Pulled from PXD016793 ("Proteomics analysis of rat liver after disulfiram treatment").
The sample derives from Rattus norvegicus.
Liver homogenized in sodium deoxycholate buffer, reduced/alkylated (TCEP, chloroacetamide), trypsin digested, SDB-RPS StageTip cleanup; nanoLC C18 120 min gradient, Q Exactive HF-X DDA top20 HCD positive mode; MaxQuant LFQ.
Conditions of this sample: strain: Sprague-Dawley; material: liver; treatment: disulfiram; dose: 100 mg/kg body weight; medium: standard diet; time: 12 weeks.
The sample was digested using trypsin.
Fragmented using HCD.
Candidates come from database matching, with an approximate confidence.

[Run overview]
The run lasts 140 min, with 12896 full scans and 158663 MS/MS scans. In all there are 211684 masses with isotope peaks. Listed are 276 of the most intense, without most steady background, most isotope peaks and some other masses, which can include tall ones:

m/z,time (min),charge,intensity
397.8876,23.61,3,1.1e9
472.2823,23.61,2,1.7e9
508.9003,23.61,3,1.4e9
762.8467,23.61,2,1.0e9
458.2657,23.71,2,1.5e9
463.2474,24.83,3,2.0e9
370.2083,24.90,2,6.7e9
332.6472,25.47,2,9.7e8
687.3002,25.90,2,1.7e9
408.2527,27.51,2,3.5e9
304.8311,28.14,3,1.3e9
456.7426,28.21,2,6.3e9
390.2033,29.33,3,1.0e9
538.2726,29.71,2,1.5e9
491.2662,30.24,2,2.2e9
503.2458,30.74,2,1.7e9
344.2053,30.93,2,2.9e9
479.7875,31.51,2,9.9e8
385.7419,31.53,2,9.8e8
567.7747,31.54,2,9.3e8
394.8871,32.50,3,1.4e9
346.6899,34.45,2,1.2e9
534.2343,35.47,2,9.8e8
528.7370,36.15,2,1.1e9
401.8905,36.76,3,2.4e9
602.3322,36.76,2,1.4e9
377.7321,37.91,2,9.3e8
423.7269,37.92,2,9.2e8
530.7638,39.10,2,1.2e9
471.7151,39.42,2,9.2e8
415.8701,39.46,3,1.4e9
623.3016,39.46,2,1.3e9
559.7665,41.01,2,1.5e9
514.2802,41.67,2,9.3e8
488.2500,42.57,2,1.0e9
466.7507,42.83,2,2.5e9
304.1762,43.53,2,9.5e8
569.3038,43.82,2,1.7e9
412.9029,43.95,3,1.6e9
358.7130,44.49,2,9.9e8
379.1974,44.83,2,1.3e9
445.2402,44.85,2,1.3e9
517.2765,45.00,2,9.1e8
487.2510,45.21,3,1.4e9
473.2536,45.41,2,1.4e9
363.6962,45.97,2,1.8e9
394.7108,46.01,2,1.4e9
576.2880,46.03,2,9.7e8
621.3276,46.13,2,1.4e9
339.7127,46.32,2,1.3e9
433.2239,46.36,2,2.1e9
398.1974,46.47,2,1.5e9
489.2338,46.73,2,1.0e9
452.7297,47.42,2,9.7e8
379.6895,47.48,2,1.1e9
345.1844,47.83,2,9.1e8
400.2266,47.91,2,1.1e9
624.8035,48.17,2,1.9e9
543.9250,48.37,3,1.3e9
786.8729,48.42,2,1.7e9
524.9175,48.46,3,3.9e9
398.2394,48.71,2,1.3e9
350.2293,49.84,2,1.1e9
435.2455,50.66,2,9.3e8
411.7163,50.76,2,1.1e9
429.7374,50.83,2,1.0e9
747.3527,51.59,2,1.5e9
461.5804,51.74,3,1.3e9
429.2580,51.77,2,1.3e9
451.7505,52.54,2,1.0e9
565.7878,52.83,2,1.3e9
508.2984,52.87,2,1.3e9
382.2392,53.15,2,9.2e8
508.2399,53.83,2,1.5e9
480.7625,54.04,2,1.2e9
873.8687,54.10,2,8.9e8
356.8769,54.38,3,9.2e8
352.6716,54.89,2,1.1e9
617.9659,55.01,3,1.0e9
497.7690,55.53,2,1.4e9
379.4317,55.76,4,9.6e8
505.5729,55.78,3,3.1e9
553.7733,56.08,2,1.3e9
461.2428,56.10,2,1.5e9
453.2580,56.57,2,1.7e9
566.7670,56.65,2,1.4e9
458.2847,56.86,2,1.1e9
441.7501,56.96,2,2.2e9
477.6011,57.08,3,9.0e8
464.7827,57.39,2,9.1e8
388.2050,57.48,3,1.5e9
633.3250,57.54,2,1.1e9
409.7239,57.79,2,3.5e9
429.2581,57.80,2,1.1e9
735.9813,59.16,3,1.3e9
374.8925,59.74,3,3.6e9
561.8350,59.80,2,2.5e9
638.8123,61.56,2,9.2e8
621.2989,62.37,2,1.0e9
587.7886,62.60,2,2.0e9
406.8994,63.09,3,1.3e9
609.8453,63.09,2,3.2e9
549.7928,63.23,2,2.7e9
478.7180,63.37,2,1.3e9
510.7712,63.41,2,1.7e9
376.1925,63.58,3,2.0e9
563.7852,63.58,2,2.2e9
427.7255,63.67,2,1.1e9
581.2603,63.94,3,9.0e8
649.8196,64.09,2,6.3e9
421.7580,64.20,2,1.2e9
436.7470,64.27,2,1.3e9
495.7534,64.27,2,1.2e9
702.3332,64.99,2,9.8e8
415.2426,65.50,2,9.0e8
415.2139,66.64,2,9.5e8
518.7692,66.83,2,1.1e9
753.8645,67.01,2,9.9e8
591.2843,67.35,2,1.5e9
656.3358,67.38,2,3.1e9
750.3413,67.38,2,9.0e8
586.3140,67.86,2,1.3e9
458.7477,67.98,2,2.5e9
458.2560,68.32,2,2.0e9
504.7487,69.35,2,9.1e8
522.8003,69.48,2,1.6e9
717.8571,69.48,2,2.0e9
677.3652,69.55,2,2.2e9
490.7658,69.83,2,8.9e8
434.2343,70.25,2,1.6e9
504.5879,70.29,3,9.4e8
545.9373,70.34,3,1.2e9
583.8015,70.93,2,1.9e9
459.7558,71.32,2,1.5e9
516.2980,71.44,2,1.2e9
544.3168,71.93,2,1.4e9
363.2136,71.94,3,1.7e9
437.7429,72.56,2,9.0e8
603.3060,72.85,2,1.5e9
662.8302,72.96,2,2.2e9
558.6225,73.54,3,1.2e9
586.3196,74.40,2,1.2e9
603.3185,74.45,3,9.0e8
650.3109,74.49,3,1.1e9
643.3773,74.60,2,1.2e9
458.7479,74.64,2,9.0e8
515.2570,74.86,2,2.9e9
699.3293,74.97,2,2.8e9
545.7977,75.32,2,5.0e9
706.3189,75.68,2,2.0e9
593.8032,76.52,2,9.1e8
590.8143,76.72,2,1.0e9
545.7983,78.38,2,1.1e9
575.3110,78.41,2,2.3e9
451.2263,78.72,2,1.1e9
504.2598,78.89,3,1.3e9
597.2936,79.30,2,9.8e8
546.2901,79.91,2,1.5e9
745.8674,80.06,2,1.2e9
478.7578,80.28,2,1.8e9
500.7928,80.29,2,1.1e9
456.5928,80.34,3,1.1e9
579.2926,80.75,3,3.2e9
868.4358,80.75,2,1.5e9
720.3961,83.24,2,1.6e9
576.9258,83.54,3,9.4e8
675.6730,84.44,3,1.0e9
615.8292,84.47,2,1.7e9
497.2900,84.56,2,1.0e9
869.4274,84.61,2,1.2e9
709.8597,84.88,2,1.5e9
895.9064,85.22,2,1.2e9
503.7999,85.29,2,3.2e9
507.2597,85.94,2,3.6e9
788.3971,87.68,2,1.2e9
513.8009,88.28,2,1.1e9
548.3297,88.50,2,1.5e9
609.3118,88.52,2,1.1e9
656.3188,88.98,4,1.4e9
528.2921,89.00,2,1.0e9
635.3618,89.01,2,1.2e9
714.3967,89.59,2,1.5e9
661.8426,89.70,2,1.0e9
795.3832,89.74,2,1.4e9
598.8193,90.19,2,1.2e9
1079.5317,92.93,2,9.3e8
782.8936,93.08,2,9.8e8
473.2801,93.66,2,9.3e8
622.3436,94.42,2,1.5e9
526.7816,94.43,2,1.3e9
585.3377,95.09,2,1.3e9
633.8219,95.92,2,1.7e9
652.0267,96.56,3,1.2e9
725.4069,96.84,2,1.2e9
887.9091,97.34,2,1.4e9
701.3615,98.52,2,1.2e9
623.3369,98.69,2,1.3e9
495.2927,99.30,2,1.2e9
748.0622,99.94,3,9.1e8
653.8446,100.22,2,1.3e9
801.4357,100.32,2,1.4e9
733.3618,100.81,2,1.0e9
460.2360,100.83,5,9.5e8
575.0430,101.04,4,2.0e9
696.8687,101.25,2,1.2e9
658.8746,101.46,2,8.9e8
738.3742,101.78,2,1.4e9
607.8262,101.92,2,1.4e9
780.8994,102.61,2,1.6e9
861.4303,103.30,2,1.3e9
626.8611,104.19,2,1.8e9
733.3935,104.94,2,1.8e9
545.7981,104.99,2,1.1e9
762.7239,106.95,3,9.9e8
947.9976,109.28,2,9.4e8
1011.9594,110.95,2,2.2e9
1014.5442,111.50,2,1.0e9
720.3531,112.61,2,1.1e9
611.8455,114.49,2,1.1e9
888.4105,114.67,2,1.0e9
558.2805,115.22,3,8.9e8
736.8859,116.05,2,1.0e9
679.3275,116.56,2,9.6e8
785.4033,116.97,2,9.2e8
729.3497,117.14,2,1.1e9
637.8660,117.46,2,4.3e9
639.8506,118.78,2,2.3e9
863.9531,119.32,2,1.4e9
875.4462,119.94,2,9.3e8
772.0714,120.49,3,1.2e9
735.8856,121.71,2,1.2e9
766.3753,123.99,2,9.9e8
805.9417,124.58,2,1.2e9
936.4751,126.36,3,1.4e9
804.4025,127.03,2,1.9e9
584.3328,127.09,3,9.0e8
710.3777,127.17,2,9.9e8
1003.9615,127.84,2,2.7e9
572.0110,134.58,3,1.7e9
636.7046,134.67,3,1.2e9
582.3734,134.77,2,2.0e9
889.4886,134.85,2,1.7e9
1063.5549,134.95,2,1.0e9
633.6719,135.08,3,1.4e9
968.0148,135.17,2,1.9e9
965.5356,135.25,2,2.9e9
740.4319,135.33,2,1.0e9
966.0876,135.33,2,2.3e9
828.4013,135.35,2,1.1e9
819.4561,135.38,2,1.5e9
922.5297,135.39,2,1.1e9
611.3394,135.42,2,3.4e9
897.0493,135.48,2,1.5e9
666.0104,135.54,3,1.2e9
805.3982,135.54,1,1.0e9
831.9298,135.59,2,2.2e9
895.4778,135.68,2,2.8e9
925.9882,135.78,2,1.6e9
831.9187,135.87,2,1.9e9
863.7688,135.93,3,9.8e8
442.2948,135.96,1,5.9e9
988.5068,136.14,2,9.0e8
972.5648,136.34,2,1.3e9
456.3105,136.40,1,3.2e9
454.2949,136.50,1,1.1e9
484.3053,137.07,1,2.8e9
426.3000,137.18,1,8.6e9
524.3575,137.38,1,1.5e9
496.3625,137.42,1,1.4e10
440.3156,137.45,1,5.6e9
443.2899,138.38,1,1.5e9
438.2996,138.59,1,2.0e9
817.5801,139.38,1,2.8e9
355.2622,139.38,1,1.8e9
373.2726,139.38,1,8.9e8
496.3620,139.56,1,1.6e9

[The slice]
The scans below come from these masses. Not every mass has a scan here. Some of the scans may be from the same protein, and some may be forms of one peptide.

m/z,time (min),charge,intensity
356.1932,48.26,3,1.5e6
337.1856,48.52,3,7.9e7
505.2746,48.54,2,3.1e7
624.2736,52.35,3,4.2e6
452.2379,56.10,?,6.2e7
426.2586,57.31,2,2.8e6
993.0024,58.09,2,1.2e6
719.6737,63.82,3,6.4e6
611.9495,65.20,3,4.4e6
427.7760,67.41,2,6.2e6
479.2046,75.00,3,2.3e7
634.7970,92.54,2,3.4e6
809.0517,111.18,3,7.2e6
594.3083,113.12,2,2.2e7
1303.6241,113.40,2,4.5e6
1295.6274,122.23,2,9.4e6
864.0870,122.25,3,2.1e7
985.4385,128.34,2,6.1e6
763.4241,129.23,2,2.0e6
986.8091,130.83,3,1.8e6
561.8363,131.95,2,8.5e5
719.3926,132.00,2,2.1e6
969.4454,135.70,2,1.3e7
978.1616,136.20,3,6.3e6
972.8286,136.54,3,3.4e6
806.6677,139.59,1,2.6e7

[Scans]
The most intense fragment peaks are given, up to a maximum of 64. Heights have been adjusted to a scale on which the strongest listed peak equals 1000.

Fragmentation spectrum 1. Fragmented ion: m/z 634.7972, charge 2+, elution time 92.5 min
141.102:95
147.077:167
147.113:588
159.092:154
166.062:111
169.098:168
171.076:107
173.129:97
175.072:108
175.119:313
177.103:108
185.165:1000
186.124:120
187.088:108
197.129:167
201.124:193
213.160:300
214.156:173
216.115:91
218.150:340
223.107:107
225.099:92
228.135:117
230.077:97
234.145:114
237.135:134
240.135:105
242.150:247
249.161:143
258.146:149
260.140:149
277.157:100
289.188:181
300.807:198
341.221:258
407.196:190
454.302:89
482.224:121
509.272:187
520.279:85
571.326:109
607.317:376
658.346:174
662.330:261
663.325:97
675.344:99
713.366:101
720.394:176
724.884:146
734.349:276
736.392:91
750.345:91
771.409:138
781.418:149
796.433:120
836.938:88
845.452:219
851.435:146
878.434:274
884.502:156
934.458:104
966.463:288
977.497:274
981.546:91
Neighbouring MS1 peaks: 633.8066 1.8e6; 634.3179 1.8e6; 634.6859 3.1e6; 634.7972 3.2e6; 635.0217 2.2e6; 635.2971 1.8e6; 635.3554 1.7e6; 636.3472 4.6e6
Match: SSQDMLSIMEK
P(correct): 0.99
Explained peaks:
- 147.08: a2
- 147.11: y1
- 175.07: b2
- 258.15: y2-18
- 407.20: y3
- 520.28: y4
- 607.32: y5
- 720.39: y6
- 851.44: y7
- 966.46: y8

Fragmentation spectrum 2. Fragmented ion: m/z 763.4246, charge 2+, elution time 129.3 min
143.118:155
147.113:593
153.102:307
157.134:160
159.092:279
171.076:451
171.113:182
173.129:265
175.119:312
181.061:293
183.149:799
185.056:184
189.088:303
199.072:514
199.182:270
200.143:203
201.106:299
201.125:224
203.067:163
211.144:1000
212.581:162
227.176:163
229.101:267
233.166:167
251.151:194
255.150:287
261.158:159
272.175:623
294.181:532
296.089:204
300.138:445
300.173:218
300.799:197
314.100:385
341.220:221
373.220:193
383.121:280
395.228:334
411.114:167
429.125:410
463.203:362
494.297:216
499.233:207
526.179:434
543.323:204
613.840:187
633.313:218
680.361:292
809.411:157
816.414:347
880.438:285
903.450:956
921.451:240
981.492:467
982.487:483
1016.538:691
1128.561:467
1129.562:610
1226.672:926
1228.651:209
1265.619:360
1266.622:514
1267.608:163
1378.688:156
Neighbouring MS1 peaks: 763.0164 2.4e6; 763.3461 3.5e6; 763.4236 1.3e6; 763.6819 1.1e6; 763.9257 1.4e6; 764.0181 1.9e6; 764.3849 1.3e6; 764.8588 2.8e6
Match: WLPLISGSEGLPTR
P(correct): 0.99
Explained peaks:
- 159.09: imm(W)
- 175.12: y1
- 272.18: a2
- 300.17: b2
- 373.22: y3
- 543.32: y5
- 613.84: y12^2
- 816.41: y8
- 903.45: y9
- 1016.54: y10
- 1226.67: y12
Probable co-eluting peptide: ESDDPMAYIHFTAEGEVTFK, 3+, precursor 763.01. Ions: y1 147.11, y2 294.18, y3 395.23, y4 494.30, y6 680.36, y8 880.44, y9 981.49, y10 1128.56, y11 1265.62

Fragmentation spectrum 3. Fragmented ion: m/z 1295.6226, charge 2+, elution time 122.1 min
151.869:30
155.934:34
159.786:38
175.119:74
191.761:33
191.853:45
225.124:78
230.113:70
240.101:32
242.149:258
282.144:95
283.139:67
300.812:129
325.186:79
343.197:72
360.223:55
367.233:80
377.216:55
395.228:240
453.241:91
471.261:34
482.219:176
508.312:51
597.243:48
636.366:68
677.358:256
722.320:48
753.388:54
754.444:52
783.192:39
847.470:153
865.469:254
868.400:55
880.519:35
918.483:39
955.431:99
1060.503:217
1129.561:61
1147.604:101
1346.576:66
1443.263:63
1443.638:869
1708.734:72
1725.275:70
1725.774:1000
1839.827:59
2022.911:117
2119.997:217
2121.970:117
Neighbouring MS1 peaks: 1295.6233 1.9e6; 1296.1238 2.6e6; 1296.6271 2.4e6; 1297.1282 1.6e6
Match: LQTQPPSLPGQPPMYSGTIDC[+57.0215]FR
P(correct): 0.99
Explained peaks:
- 175.12: y1
- 225.12: b2-17
- 230.11: QT internal
- 242.15: b2
- 282.14: PPS internal
- 283.14: PGQ internal
- 325.19: b3-18
- 343.20: b3
- 395.23: PPSL internal
- 453.24: b4-18
- 471.26: b4
- 482.22: y3
- 597.24: y4
- 722.32: y12^2
- 847.47: b8-18
- 865.47: b8
- 868.40: y7
- 955.43: y8
- 1060.50: y19^2
- 1147.60: b11
- 1346.58: y11
- 1443.64: y12
- 1708.73: y15-17
- 1725.77: y15
- 2022.91: y18
- 2120.00: y19

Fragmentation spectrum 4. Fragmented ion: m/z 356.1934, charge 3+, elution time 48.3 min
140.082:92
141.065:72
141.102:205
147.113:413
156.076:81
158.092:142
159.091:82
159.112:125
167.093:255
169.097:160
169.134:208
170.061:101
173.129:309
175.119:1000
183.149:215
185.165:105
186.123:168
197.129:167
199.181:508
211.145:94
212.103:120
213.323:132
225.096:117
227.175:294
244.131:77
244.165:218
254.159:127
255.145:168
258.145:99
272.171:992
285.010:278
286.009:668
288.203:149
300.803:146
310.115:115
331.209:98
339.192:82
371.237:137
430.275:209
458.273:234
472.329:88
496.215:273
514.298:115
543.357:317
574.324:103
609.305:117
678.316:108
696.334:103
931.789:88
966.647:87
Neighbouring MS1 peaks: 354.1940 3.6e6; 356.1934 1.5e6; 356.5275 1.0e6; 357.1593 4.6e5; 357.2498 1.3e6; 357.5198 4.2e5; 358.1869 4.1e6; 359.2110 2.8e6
Match: SVH[+57.0215]DLSVPR
P(correct): 0.40
Other candidates: [+57.0215]-SVHDLSVPR, 0.30; another sequence or form, 0.30
Localization is not certain.
Explained peaks for the leading candidate:
- 158.09: y1-17
- 159.11: a2
- 169.10: b2-18
- 175.12: y1
- 186.12: y3^2
- 254.16: y2-18
- 255.15: y2-17
- 272.17: y2
- 371.24: y3
- 458.27: y4
- 496.22: b4
- 609.31: b5
- 678.32: b6-18
- 696.33: b6

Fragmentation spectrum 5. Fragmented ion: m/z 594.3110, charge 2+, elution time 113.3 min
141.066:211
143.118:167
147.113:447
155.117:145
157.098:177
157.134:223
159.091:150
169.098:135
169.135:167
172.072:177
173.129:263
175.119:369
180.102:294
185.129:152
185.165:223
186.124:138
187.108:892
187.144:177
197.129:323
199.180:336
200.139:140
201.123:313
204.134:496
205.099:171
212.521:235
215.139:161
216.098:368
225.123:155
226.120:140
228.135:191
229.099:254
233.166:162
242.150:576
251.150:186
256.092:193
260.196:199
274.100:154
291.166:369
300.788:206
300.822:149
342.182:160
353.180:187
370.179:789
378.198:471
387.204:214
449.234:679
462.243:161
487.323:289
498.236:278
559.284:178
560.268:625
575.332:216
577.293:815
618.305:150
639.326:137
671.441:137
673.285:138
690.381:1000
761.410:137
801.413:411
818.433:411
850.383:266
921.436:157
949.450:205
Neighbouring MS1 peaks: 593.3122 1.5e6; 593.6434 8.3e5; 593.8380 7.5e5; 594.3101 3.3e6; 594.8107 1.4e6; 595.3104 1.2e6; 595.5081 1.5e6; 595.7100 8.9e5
Match: C[+39.9949]LLQIQASSGK
P(correct): 0.70
Other candidates: another sequence or form, 0.30
Explained peaks:
- 147.11: y1
- 186.12: y2-18
- 187.11: y2-17
- 204.13: y2
- 225.12: y5^2
- 229.10: a2
- 242.15: LQ internal
- 291.17: y3
- 342.18: a3
- 370.18: b3
- 378.20: y4
- 449.23: y5
- 498.24: b4
- 559.28: y6-18
- 560.27: y6-17
- 577.29: y6
- 690.38: y7
- 801.41: y8-17
- 818.43: y8

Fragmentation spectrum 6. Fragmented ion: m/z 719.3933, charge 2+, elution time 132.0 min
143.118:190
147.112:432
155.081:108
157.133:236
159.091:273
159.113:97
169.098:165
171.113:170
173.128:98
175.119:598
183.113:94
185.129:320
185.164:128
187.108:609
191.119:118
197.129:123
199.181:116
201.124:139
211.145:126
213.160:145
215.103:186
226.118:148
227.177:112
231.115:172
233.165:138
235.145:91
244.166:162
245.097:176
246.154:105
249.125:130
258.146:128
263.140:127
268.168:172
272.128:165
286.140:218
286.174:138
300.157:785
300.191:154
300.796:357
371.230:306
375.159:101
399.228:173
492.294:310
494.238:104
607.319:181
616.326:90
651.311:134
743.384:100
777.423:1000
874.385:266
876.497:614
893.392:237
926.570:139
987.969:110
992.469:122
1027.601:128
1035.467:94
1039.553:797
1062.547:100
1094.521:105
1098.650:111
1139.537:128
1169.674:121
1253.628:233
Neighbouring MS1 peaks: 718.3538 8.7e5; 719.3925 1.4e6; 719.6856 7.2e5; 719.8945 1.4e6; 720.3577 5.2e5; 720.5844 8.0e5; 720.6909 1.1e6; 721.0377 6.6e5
Match: LADVYVGIDVFAR
P(correct): 0.99
Explained peaks:
- 157.13: a2
- 175.12: y1
- 185.13: b2
- 246.15: y2
- 286.14: ADV internal
- 300.16: b3
- 371.23: a4
- 399.23: b4
- 492.29: y4
- 607.32: y5
- 777.42: y7
- 876.50: y8
- 1039.55: y9
- 1253.63: y11

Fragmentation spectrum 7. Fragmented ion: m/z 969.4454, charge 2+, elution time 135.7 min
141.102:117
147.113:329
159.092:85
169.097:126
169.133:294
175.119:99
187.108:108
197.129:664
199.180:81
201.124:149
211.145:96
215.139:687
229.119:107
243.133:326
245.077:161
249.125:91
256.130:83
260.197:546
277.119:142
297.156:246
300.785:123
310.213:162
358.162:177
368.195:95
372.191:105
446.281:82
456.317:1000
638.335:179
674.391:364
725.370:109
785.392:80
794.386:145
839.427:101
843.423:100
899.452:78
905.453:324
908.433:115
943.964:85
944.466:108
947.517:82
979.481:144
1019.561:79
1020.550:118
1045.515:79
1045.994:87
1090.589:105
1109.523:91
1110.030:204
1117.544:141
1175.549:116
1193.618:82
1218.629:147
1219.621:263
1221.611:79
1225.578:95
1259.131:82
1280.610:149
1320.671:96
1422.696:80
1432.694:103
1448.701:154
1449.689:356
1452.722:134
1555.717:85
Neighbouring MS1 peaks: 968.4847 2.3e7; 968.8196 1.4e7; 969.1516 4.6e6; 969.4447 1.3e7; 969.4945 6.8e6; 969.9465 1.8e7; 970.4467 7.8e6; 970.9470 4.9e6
Match: DVPASGMYFMTYEWLK
P(correct): 0.90
Explained peaks:
- 147.11: y1
- 159.09: imm(W)
- 187.11: a2
- 260.20: y2
- 446.28: y3
- 839.43: y6
- 1117.54: y8
- 1280.61: y9
- 1555.72: y12

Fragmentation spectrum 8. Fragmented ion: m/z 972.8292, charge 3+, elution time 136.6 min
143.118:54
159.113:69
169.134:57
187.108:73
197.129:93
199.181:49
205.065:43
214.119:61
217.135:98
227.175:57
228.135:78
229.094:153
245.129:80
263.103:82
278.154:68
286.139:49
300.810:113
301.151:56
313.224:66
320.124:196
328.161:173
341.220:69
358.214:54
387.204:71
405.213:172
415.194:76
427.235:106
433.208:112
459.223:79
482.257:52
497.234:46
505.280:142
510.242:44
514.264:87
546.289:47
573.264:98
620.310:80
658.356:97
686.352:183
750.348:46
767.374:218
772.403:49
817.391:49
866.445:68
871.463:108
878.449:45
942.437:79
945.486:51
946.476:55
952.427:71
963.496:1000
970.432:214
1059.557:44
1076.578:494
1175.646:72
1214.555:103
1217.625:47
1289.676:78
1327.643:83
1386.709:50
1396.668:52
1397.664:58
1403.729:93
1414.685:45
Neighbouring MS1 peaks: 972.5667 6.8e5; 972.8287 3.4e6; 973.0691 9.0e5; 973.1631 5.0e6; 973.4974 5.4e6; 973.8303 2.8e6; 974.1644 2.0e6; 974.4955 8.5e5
Match: FDGILGM[+15.9949]GYPFISVNNVLPVFDNLMK
P(correct): 0.99
Explained peaks:
- 159.11: SV-28 internal
- 169.13: PV-28 internal
- 187.11: SV internal
- 197.13: PV internal
- 199.18: IL-28 internal
- 205.07: GM[+15.9949] internal
- 214.12: VN internal
- 217.14: PF-28 internal
- 227.18: IL internal
- 228.14: NL internal
- 229.09: NN internal
- 245.13: PF internal
- 263.10: b2
- 278.15: y2
- 286.14: DGI internal
- 301.15: SVN internal
- 320.12: b3
- 328.16: VNN internal
- 341.22: GILG internal
- 358.21: PFI internal
- 405.21: a4
- 415.19: b4-18
- 433.21: b4
- 459.22: PVFD internal
- 482.26: y8^2
- 505.28: y4
- 546.29: b5
- 573.26: PVFDN internal
- 620.31: y5
- 658.36: PFISVN internal
- 686.35: b7-64
- 750.35: b7
- 767.37: y6
- 866.45: y7
- 942.44: a9
- 945.49: y8-18
- 946.48: y8-17
- 952.43: b9-18
- 963.50: y8
- 970.43: b9
- 1059.56: y9-17
- 1076.58: y9
- 1175.65: y10
- 1214.56: b11
- 1289.68: y11
- 1327.64: b12
- 1386.71: y12-17
- 1396.67: b13-18
- 1397.66: b13-18 M+1
- 1403.73: y12
- 1414.69: b13

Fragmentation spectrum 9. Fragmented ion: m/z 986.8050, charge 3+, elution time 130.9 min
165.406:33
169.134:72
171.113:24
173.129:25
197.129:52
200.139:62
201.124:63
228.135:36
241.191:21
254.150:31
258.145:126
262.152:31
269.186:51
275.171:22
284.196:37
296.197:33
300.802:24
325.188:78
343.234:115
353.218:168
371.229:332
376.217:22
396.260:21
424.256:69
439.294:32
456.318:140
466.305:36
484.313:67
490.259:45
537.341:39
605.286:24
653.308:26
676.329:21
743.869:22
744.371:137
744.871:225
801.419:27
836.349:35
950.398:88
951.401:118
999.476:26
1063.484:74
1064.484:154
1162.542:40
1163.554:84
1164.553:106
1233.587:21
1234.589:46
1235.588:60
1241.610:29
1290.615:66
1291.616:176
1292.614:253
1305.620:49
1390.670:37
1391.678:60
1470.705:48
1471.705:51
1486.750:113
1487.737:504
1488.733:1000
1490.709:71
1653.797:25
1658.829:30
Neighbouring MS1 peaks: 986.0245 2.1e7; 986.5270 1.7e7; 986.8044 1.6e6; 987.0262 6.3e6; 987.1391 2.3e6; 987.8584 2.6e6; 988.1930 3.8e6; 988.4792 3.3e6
Match: NIFSFYLNRDPTGQPGGELM[+15.9949]LGGTDSR
P(correct): 0.90
Explained peaks:
- 200.14: a2
- 228.14: b2
- 262.15: y2
- 653.31: y13^2
- 999.48: b8
- 1241.61: y13-64
- 1291.62: b24^2
- 1292.61: y24^2
- 1305.62: y13
- 1490.71: y15
- 1653.80: b14
Probable co-eluting peptide: ISLGLPVGAVINC[+57.0215]ADNTGAK, 2+, precursor 985.52. Ions: b2 201.12, y3 275.17, b4 371.23, y4 376.22, b5 484.31, y5 490.26, y6 605.29, y7 676.33, y9 950.40, y10 1063.48, y12 1233.59, y13 1290.62

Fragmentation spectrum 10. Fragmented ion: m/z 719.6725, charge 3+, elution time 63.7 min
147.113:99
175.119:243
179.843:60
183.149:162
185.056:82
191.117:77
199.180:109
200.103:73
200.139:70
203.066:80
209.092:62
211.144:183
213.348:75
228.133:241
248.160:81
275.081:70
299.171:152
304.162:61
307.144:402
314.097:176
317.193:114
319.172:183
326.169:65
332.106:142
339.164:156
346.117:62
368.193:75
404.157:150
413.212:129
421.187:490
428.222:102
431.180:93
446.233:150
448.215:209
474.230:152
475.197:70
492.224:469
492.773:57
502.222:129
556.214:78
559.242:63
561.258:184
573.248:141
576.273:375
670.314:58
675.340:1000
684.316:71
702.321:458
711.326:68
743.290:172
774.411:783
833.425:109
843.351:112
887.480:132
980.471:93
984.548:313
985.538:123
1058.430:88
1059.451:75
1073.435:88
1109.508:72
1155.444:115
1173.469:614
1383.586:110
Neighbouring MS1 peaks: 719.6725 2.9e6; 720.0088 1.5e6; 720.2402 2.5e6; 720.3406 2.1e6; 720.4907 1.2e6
Match: DSEVTSHSSQDPLVVQEGSR
P(correct): 0.99
Explained peaks:
- 175.12: y1
- 183.15: PL-28 internal
- 185.06: b2-18
- 200.14: VQ-28 internal
- 203.07: b2
- 211.14: PL internal
- 228.13: VQ internal
- 314.10: b3-18
- 319.17: y3
- 326.17: DPL internal
- 332.11: b3
- 431.18: b4
- 448.22: y4
- 492.77: y9^2
- 559.24: y5-17
- 576.27: y5
- 675.34: y6
- 774.41: y7
- 843.35: b8
- 887.48: y8
- 984.55: y9
- 1058.43: b10
- 1155.44: b11-18
- 1173.47: b11
- 1383.59: b13

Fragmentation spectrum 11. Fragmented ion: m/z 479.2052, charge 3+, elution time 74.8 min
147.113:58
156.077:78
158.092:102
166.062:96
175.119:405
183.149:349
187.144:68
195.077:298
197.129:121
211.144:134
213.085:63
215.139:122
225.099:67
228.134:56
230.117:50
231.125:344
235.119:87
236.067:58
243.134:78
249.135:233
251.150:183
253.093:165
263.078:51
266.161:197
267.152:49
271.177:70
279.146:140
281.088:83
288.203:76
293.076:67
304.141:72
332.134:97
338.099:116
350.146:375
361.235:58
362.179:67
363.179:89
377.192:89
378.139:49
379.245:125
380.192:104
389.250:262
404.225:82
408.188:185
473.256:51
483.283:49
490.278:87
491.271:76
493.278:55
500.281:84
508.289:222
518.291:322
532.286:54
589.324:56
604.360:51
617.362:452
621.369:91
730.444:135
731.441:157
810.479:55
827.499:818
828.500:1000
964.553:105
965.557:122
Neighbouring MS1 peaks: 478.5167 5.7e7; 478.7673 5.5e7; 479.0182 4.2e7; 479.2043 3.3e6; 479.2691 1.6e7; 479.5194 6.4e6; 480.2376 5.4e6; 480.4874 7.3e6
Match: unidentified

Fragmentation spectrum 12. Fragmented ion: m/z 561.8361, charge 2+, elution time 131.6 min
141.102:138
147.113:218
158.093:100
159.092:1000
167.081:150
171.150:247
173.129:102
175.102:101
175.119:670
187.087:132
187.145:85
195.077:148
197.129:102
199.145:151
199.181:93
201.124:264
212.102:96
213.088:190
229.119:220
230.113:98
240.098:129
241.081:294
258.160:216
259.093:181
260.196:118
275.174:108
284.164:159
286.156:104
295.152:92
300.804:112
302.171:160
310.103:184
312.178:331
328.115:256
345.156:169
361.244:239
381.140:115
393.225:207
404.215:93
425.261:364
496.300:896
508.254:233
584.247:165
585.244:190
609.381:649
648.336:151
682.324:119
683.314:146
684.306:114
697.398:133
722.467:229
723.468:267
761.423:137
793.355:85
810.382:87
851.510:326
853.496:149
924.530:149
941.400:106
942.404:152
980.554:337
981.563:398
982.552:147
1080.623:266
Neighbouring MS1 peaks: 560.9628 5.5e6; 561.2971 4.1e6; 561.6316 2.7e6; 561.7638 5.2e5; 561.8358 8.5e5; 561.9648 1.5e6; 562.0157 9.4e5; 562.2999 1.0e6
Match: NREIAILHR picked at isotope +1
P(correct): 0.90
Explained peaks:
- 158.09: y1-17
- 175.12: y1
- 295.15: y2-17
- 312.18: y2
- 425.26: y3
- 609.38: y5
- 697.40: b6
- 722.47: y6
- 723.47: y6 M+1
- 851.51: y7

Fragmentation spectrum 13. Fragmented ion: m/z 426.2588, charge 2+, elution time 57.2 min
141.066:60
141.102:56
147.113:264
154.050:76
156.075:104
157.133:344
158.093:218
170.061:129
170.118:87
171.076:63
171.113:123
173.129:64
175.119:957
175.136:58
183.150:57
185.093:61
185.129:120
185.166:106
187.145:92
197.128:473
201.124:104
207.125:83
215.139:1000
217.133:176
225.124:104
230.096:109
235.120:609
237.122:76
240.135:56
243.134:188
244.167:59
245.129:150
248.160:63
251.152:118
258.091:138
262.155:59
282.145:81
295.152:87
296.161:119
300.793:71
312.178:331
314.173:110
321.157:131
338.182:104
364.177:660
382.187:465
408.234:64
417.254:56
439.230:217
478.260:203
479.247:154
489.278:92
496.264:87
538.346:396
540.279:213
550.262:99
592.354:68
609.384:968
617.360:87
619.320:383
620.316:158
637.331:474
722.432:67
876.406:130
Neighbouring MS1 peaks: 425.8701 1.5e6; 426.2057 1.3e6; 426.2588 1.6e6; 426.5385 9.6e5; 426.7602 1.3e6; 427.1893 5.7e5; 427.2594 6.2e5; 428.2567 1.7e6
Match: EIAILHR
P(correct): 0.80
Other candidates: another sequence or form, 0.20
Explained peaks:
- 158.09: y1-17
- 175.12: y1
- 215.14: a2
- 225.12: b2-18
- 243.13: b2
- 295.15: y2-17
- 296.16: b3-18
- 312.18: y2
- 314.17: b3
- 408.23: y3-17
- 417.25: precursor-18^2
- 538.35: y4
- 592.35: y5-17
- 609.38: y5

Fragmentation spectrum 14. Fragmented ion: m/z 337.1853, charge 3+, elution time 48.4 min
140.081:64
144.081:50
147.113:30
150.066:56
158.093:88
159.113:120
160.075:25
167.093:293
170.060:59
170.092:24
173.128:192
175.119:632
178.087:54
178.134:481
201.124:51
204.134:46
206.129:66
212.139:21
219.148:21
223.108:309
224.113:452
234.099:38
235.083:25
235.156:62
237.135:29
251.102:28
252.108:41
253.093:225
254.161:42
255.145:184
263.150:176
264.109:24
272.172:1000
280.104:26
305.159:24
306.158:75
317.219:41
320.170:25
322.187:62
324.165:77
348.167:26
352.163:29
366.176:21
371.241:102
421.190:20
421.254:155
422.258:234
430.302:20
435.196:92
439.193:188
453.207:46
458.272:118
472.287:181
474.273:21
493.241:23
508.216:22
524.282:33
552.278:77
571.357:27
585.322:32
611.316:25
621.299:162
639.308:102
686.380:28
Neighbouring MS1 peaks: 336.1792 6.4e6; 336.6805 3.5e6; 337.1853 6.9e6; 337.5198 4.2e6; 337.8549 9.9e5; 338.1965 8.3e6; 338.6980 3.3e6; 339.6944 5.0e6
Match: SVHDLSVPR
P(correct): 0.99
Explained peaks:
- 158.09: y1-17
- 159.11: a2
- 173.13: LS-28 internal
- 175.12: y1
- 201.12: LS internal
- 237.14: VH internal
- 253.09: HD internal
- 254.16: y2-18
- 255.15: y2-17
- 272.17: y2
- 306.16: b3-18
- 324.17: b3
- 352.16: VHD internal
- 366.18: HDL internal
- 371.24: y3
- 439.19: b4
- 453.21: HDLS internal
- 458.27: y4
- 524.28: a5
- 552.28: b5
- 571.36: y5
- 611.32: a6
- 621.30: b6-18
- 639.31: b6
- 686.38: y6

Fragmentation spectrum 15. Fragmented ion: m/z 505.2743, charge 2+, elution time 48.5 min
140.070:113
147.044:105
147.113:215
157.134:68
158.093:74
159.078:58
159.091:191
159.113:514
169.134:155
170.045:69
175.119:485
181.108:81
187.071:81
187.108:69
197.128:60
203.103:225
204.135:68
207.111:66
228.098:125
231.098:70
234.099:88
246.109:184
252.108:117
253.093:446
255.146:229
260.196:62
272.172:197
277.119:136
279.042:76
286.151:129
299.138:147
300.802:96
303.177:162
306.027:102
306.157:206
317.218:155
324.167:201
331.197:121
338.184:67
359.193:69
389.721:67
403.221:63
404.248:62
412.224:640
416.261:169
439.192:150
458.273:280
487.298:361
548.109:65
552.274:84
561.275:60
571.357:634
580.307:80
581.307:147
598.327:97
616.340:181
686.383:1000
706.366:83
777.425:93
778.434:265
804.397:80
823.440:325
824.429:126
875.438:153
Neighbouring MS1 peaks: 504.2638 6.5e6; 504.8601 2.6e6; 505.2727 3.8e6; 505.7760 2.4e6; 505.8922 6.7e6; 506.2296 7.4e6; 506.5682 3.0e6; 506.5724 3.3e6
The same neutral mass as scan 14, at another charge and at about the same time. Recurring here: scan 14's b3, b4, b5, y1, y2, y4, y5 and y6.
Match: SVHDLSVPR
P(correct): 0.99
Explained peaks:
- 158.09: y1-17
- 159.11: a2
- 169.13: VP-28 internal
- 175.12: y1
- 187.11: b2
- 197.13: VP internal
- 253.09: HD internal
- 255.15: y2-17
- 272.17: y2
- 306.16: b3-18
- 324.17: b3
- 403.22: y7-18^2
- 412.22: y7^2
- 439.19: b4
- 458.27: y4
- 552.27: b5
- 571.36: y5
- 686.38: y6
- 823.44: y7

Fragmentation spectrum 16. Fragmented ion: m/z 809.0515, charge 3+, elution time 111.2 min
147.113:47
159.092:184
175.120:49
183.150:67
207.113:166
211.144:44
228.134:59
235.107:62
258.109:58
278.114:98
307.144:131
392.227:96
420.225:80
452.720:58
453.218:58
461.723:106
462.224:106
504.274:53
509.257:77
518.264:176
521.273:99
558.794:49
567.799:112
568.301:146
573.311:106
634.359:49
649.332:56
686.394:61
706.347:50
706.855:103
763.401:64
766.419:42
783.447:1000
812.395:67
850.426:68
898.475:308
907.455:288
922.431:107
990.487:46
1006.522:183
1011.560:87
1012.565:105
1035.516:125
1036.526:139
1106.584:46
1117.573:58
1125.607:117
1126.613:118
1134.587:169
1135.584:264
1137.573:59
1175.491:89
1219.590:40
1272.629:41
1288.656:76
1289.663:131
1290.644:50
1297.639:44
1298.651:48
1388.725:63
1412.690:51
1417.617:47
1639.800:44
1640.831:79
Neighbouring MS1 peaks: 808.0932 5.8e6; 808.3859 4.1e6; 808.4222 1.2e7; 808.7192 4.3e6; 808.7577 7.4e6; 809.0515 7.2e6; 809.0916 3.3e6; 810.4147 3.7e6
Match: AYWQVHM[+15.9949]DQLEVGSELTLC[+57.0215]K picked at isotope +2
P(correct): 0.80
Other candidates: AYW[+15.9949]QVHMDQLEVGSELTLC[+57.0215]K picked at isotope +2, 0.15
Localization is not certain.
Explained peaks for the leading candidate:
- 147.11: y1
- 159.09: imm(W)
- 207.11: a2
- 235.11: b2
- 307.14: y2
- 420.23: y3
- 521.27: y4
- 634.36: y5
- 763.40: y6
- 850.43: y7
- 907.46: y8
- 1006.52: y9
- 1175.49: b9
- 1417.62: b11

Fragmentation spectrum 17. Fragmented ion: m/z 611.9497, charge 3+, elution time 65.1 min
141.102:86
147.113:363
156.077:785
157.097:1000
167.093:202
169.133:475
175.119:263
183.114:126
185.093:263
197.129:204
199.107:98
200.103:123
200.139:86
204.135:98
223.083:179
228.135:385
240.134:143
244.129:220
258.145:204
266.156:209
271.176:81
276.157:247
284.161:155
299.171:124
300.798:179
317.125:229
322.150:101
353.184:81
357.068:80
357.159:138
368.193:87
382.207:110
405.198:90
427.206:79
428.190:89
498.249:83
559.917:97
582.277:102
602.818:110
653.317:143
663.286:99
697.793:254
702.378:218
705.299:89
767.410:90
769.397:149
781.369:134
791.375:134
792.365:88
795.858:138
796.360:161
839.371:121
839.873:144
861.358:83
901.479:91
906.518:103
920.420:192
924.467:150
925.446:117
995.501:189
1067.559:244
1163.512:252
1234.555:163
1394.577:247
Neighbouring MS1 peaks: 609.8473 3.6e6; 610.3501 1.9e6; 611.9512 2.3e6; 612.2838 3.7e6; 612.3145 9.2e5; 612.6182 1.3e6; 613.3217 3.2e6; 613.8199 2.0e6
Match: GVSPVC[+57.0215]AGWEKEEEEK
P(correct): 0.99
Explained peaks:
- 147.11: y1
- 157.10: b2
- 244.13: b3
- 258.15: y2-18
- 276.16: y2
- 284.16: VSP internal
- 357.16: PVC[+57.0215] internal
- 405.20: y3
- 559.92: y14^3
- 582.28: b6-18
- 663.29: y5
- 697.79: y11^2
- 791.38: y6
- 795.86: y13^2
- 796.36: y13^2 M+1
- 839.37: y14^2
- 839.87: y14^2 M+1
- 920.42: y7
- 1163.51: y9
- 1234.56: y10
- 1394.58: y11

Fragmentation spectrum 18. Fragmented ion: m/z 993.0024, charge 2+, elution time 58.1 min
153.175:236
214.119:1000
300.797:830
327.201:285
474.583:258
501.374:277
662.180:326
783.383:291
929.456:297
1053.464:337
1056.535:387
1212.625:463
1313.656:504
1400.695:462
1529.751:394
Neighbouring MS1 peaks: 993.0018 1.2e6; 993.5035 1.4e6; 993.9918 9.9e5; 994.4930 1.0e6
Match: VNLEESTGVENSPTGARPK
P(correct): 0.90
Explained peaks:
- 214.12: b2
- 327.20: b3
- 929.46: b9
- 1056.54: y10
- 1212.63: y12
- 1313.66: y13
- 1400.70: y14
- 1529.75: y15

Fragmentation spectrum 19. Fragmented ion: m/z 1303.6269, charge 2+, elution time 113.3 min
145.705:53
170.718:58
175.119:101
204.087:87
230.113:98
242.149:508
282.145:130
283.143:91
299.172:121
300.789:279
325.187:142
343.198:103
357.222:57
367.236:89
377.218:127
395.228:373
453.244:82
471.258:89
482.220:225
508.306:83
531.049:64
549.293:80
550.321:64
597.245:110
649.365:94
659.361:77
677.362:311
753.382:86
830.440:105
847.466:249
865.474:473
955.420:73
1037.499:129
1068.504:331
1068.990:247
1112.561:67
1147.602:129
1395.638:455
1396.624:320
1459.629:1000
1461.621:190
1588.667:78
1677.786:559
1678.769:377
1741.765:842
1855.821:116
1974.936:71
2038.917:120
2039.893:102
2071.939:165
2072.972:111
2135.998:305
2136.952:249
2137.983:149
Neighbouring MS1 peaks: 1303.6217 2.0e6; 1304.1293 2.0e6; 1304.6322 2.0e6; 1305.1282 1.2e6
Against scan 3, the neutral mass is about 16.01 Da heavier. The peaks in common include scan 3's b3, b4, b8, b11, y1, y3, y4 and y8. Shifted by that mass, divided by the ion's charge: scan 3's y12 to 1459.63, y15 to 1741.77, y18 to 2038.92, y19 to 2136.00, y19^2 to 1068.50.
Match: LQTQPPSLPGQPPM[+15.9949]YSGTIDC[+57.0215]FR
P(correct): 0.90
Explained peaks:
- 175.12: y1
- 230.11: QT internal
- 242.15: b2
- 282.15: PPS internal
- 325.19: b3-18
- 343.20: b3
- 395.23: PPSL internal
- 453.24: b4-18
- 471.26: b4
- 482.22: y3
- 597.25: y4
- 847.47: b8-18
- 865.47: b8
- 955.42: y8
- 1068.50: y19^2
- 1147.60: b11
- 1395.64: y12-64
- 1459.63: y12
- 1741.77: y15
- 1974.94: y18-64
- 2038.92: y18
- 2136.00: y19

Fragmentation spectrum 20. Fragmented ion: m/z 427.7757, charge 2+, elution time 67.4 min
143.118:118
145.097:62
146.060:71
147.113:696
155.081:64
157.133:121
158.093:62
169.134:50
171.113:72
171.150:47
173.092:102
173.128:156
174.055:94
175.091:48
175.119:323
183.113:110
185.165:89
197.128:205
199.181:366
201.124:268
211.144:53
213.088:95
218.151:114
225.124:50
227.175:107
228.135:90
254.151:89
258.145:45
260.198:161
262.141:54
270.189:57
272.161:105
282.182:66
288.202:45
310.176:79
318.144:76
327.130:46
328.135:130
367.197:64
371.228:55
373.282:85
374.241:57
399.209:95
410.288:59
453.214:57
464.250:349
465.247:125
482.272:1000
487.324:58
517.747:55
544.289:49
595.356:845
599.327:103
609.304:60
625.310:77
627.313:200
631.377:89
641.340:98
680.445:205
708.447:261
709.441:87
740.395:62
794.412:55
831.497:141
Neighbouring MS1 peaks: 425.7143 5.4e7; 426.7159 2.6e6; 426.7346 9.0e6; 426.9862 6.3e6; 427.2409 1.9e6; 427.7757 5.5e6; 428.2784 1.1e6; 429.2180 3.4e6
Match: RLPDLIK
P(correct): 0.45
Other candidates: another sequence or form, 0.55
Explained peaks:
- 147.11: y1
- 260.20: y2
- 270.19: b2
- 373.28: y3
- 465.25: b4-17
- 482.27: b4
- 595.36: b5
- 680.45: y6-18
- 708.45: b6
Probable co-eluting peptide: VTAVVALQEGHSLSHR, 4+, precursor 426.73. Ions: y1 175.12, b2 201.12, b3 272.16, b4 371.23, y3 399.21, y5 599.33

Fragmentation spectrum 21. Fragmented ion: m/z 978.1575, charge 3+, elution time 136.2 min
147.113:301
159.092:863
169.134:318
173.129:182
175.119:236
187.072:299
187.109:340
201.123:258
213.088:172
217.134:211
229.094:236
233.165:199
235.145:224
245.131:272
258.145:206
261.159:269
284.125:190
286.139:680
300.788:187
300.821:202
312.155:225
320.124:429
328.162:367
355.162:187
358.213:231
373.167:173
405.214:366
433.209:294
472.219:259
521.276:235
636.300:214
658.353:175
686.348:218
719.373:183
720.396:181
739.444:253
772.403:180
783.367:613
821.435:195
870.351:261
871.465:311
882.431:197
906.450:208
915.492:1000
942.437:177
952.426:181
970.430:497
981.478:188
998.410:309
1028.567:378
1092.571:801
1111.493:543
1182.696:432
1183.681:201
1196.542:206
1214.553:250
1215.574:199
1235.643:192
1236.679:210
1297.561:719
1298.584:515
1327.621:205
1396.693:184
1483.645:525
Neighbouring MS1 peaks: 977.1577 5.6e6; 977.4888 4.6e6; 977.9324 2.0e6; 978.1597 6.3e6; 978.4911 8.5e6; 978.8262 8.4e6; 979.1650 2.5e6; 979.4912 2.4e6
Against scan 8, this peptide measures about 15.98 Da heavier. Shared peaks include that scan's b3, b4, b9, b11 and b12. Moved by the same mass: scan 8's y4 to 521.28, y5 to 636.30, y6 to 783.37, y7 to 882.43, y9 to 1092.57.
Match: FDGILGM[+15.9949]GYPFISVNNVLPVFDNLM[+15.9949]K
P(correct): 0.90
Explained peaks:
- 147.11: y1
- 286.14: DGI internal
- 320.12: b3
- 328.16: VNN internal
- 358.21: PFI internal
- 405.21: a4
- 433.21: b4
- 521.28: y4
- 636.30: y5
- 658.35: PFISVN internal
- 686.35: b7-64
- 719.37: y6-64
- 783.37: y6
- 882.43: y7
- 915.49: y8-64
- 942.44: a9
- 952.43: b9-18
- 970.43: b9
- 1028.57: y9-64
- 1092.57: y9
- 1196.54: b11-18
- 1214.55: b11
- 1327.62: b12

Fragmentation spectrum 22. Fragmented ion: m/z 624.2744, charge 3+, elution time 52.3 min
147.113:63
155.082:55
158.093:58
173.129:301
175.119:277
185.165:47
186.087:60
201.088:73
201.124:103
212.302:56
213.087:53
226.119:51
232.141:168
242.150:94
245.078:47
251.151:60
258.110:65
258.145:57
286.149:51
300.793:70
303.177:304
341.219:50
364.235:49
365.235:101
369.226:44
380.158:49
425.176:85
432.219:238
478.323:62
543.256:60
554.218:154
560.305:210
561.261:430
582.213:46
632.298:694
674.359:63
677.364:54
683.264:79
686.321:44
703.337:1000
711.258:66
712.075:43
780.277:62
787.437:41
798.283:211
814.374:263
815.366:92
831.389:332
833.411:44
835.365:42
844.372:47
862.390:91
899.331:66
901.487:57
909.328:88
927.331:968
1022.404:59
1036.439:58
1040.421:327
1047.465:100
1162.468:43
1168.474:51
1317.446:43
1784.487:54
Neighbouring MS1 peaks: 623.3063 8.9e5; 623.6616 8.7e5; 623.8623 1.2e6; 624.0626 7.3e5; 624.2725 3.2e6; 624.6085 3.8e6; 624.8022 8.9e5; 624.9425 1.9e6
Match: TDAHEEDELQAAEEQR
P(correct): 0.99
Explained peaks:
- 158.09: y1-17
- 175.12: y1
- 201.09: AE internal
- 242.15: LQ internal
- 245.08: ED internal
- 258.11: EQ internal
- 286.15: y2-17
- 303.18: y2
- 425.18: b4
- 432.22: y3
- 543.26: y4-18
- 554.22: b5
- 561.26: y4
- 632.30: y5
- 683.26: b6
- 703.34: y6
- 780.28: b7-18
- 798.28: b7
- 814.37: y7-17
- 831.39: y7
- 899.33: a8
- 909.33: b8-18
- 927.33: b8
- 1022.40: b9-18
- 1040.42: b9
- 1168.47: b10

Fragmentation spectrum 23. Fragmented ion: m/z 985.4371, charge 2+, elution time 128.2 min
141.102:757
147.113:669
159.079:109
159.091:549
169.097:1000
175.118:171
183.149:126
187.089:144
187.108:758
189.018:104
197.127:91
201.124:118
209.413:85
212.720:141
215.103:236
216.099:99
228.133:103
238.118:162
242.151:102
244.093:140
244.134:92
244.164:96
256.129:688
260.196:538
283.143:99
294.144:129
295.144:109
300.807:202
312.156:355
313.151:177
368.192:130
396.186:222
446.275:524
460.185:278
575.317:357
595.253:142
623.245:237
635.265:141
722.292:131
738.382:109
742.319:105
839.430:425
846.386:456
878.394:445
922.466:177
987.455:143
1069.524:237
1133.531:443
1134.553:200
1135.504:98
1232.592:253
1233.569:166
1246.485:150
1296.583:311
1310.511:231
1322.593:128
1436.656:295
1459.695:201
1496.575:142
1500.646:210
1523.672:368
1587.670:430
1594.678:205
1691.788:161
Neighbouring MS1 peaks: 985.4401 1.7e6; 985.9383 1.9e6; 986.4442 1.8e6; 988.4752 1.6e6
Relative to scan 7, this peptide measures about 31.98 Da heavier. Shared peaks include scan 7's y1, y2, y3 and y6. Moved by the same mass: scan 7's y12 to 1587.67.
Match: DVPASGM[+15.9949]YFM[+15.9949]TYEWLK
P(correct): 0.99
Explained peaks:
- 141.10: PA-28 internal
- 147.11: y1
- 159.09: imm(W)
- 169.10: PA internal
- 187.11: a2
- 197.13: VP internal
- 215.10: b2
- 216.10: ASG internal
- 238.12: PAS-18 internal
- 256.13: PAS internal
- 260.20: y2
- 294.14: b3-18
- 312.16: b3
- 313.15: PASG internal
- 446.28: y3
- 460.19: PASGM[+15.9949] internal
- 575.32: y4
- 623.25: PASGM[+15.9949]Y internal
- 738.38: y5
- 742.32: y11-17^2
- 839.43: y6
- 846.39: y14-64^2
- 878.39: y14^2
- 922.47: y7-64
- 1133.53: y8
- 1232.59: y9-64
- 1296.58: y9
- 1436.66: y11-64
- 1500.65: y11
- 1587.67: y12

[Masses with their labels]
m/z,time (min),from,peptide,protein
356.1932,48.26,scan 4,SVH[+57.0215]DLSVPR (only a guess),"Slc25a20, if the peptide is right"
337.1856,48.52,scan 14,SVHDLSVPR,Slc25a20
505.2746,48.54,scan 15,SVHDLSVPR,Slc25a20
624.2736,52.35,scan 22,TDAHEEDELQAAEEQR,Ccdc93
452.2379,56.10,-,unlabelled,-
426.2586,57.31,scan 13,EIAILHR (uncertain),"Ccdc93, if the peptide is right"
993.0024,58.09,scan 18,VNLEESTGVENSPTGARPK,Scfd1
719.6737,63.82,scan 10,DSEVTSHSSQDPLVVQEGSR,Serping1
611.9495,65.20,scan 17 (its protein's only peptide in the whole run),GVSPVC[+57.0215]AGWEKEEEEK,Cmc4 (rests on one peptide)
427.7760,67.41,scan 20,RLPDLIK (only a guess),"Gfpt1, if the peptide is right"
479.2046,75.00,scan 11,unlabelled,-
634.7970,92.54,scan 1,SSQDMLSIMEK,Serping1
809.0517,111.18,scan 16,AYWQVHM[+15.9949]DQLEVGSELTLC[+57.0215]K picked at isotope +2 (site uncertain),Ctsd
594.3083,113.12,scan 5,C[+39.9949]LLQIQASSGK (uncertain),"Slc25a20, if the peptide is right"
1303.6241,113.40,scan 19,LQTQPPSLPGQPPM[+15.9949]YSGTIDC[+57.0215]FR,Slc25a20
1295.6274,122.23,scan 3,LQTQPPSLPGQPPMYSGTIDC[+57.0215]FR,Slc25a20
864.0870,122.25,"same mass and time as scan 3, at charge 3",LQTQPPSLPGQPPMYSGTIDC[+57.0215]FR,Slc25a20
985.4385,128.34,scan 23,DVPASGM[+15.9949]YFM[+15.9949]TYEWLK,Slc25a20
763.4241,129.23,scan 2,WLPLISGSEGLPTR,Engase
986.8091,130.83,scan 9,NIFSFYLNRDPTGQPGGELM[+15.9949]LGGTDSR,Ctsd
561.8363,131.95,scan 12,NREIAILHR picked at isotope +1,Ccdc93
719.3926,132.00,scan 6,LADVYVGIDVFAR,Engase
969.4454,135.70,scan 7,DVPASGMYFMTYEWLK,Slc25a20
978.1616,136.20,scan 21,FDGILGM[+15.9949]GYPFISVNNVLPVFDNLM[+15.9949]K,a variant or close relative of Ctsd
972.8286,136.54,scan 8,FDGILGM[+15.9949]GYPFISVNNVLPVFDNLMK,a variant or close relative of Ctsd
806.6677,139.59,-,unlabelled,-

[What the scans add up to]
- Scans 1 and 10: 2 peptides of Plasma protease C1 inhibitor (Serping1, Q6P734). These scans cover residues 23-42 and 409-419 of its 504 residues.
- Scans 2 and 6: 2 peptides of Cytosolic endo-beta-N-acetylglucosaminidase (Engase, A6HL61). These scans cover residues 312-324 and 618-631 of its 732 residues.
- Scans 3, 7, 14, 15, 19 and 23: 3 peptides of Mitochondrial carnitine/acylcarnitine carrier protein (Slc25a20, P97521). These scans cover residues 38-60, 179-194 and 203-211 of its 301 residues. Scans 4 and 5 may belong here too.
- Scans 8, 9, 16 and 21: 3 peptides of Cathepsin D (Ctsd, P24268) or of its close relatives.
- Scans 12 and 22: 2 peptides of Coiled-coil domain-containing protein 93 (Ccdc93, Q5BJT7). These scans cover residues 237-252 and 473-481 of its 629 residues. Scan 13 may belong here too.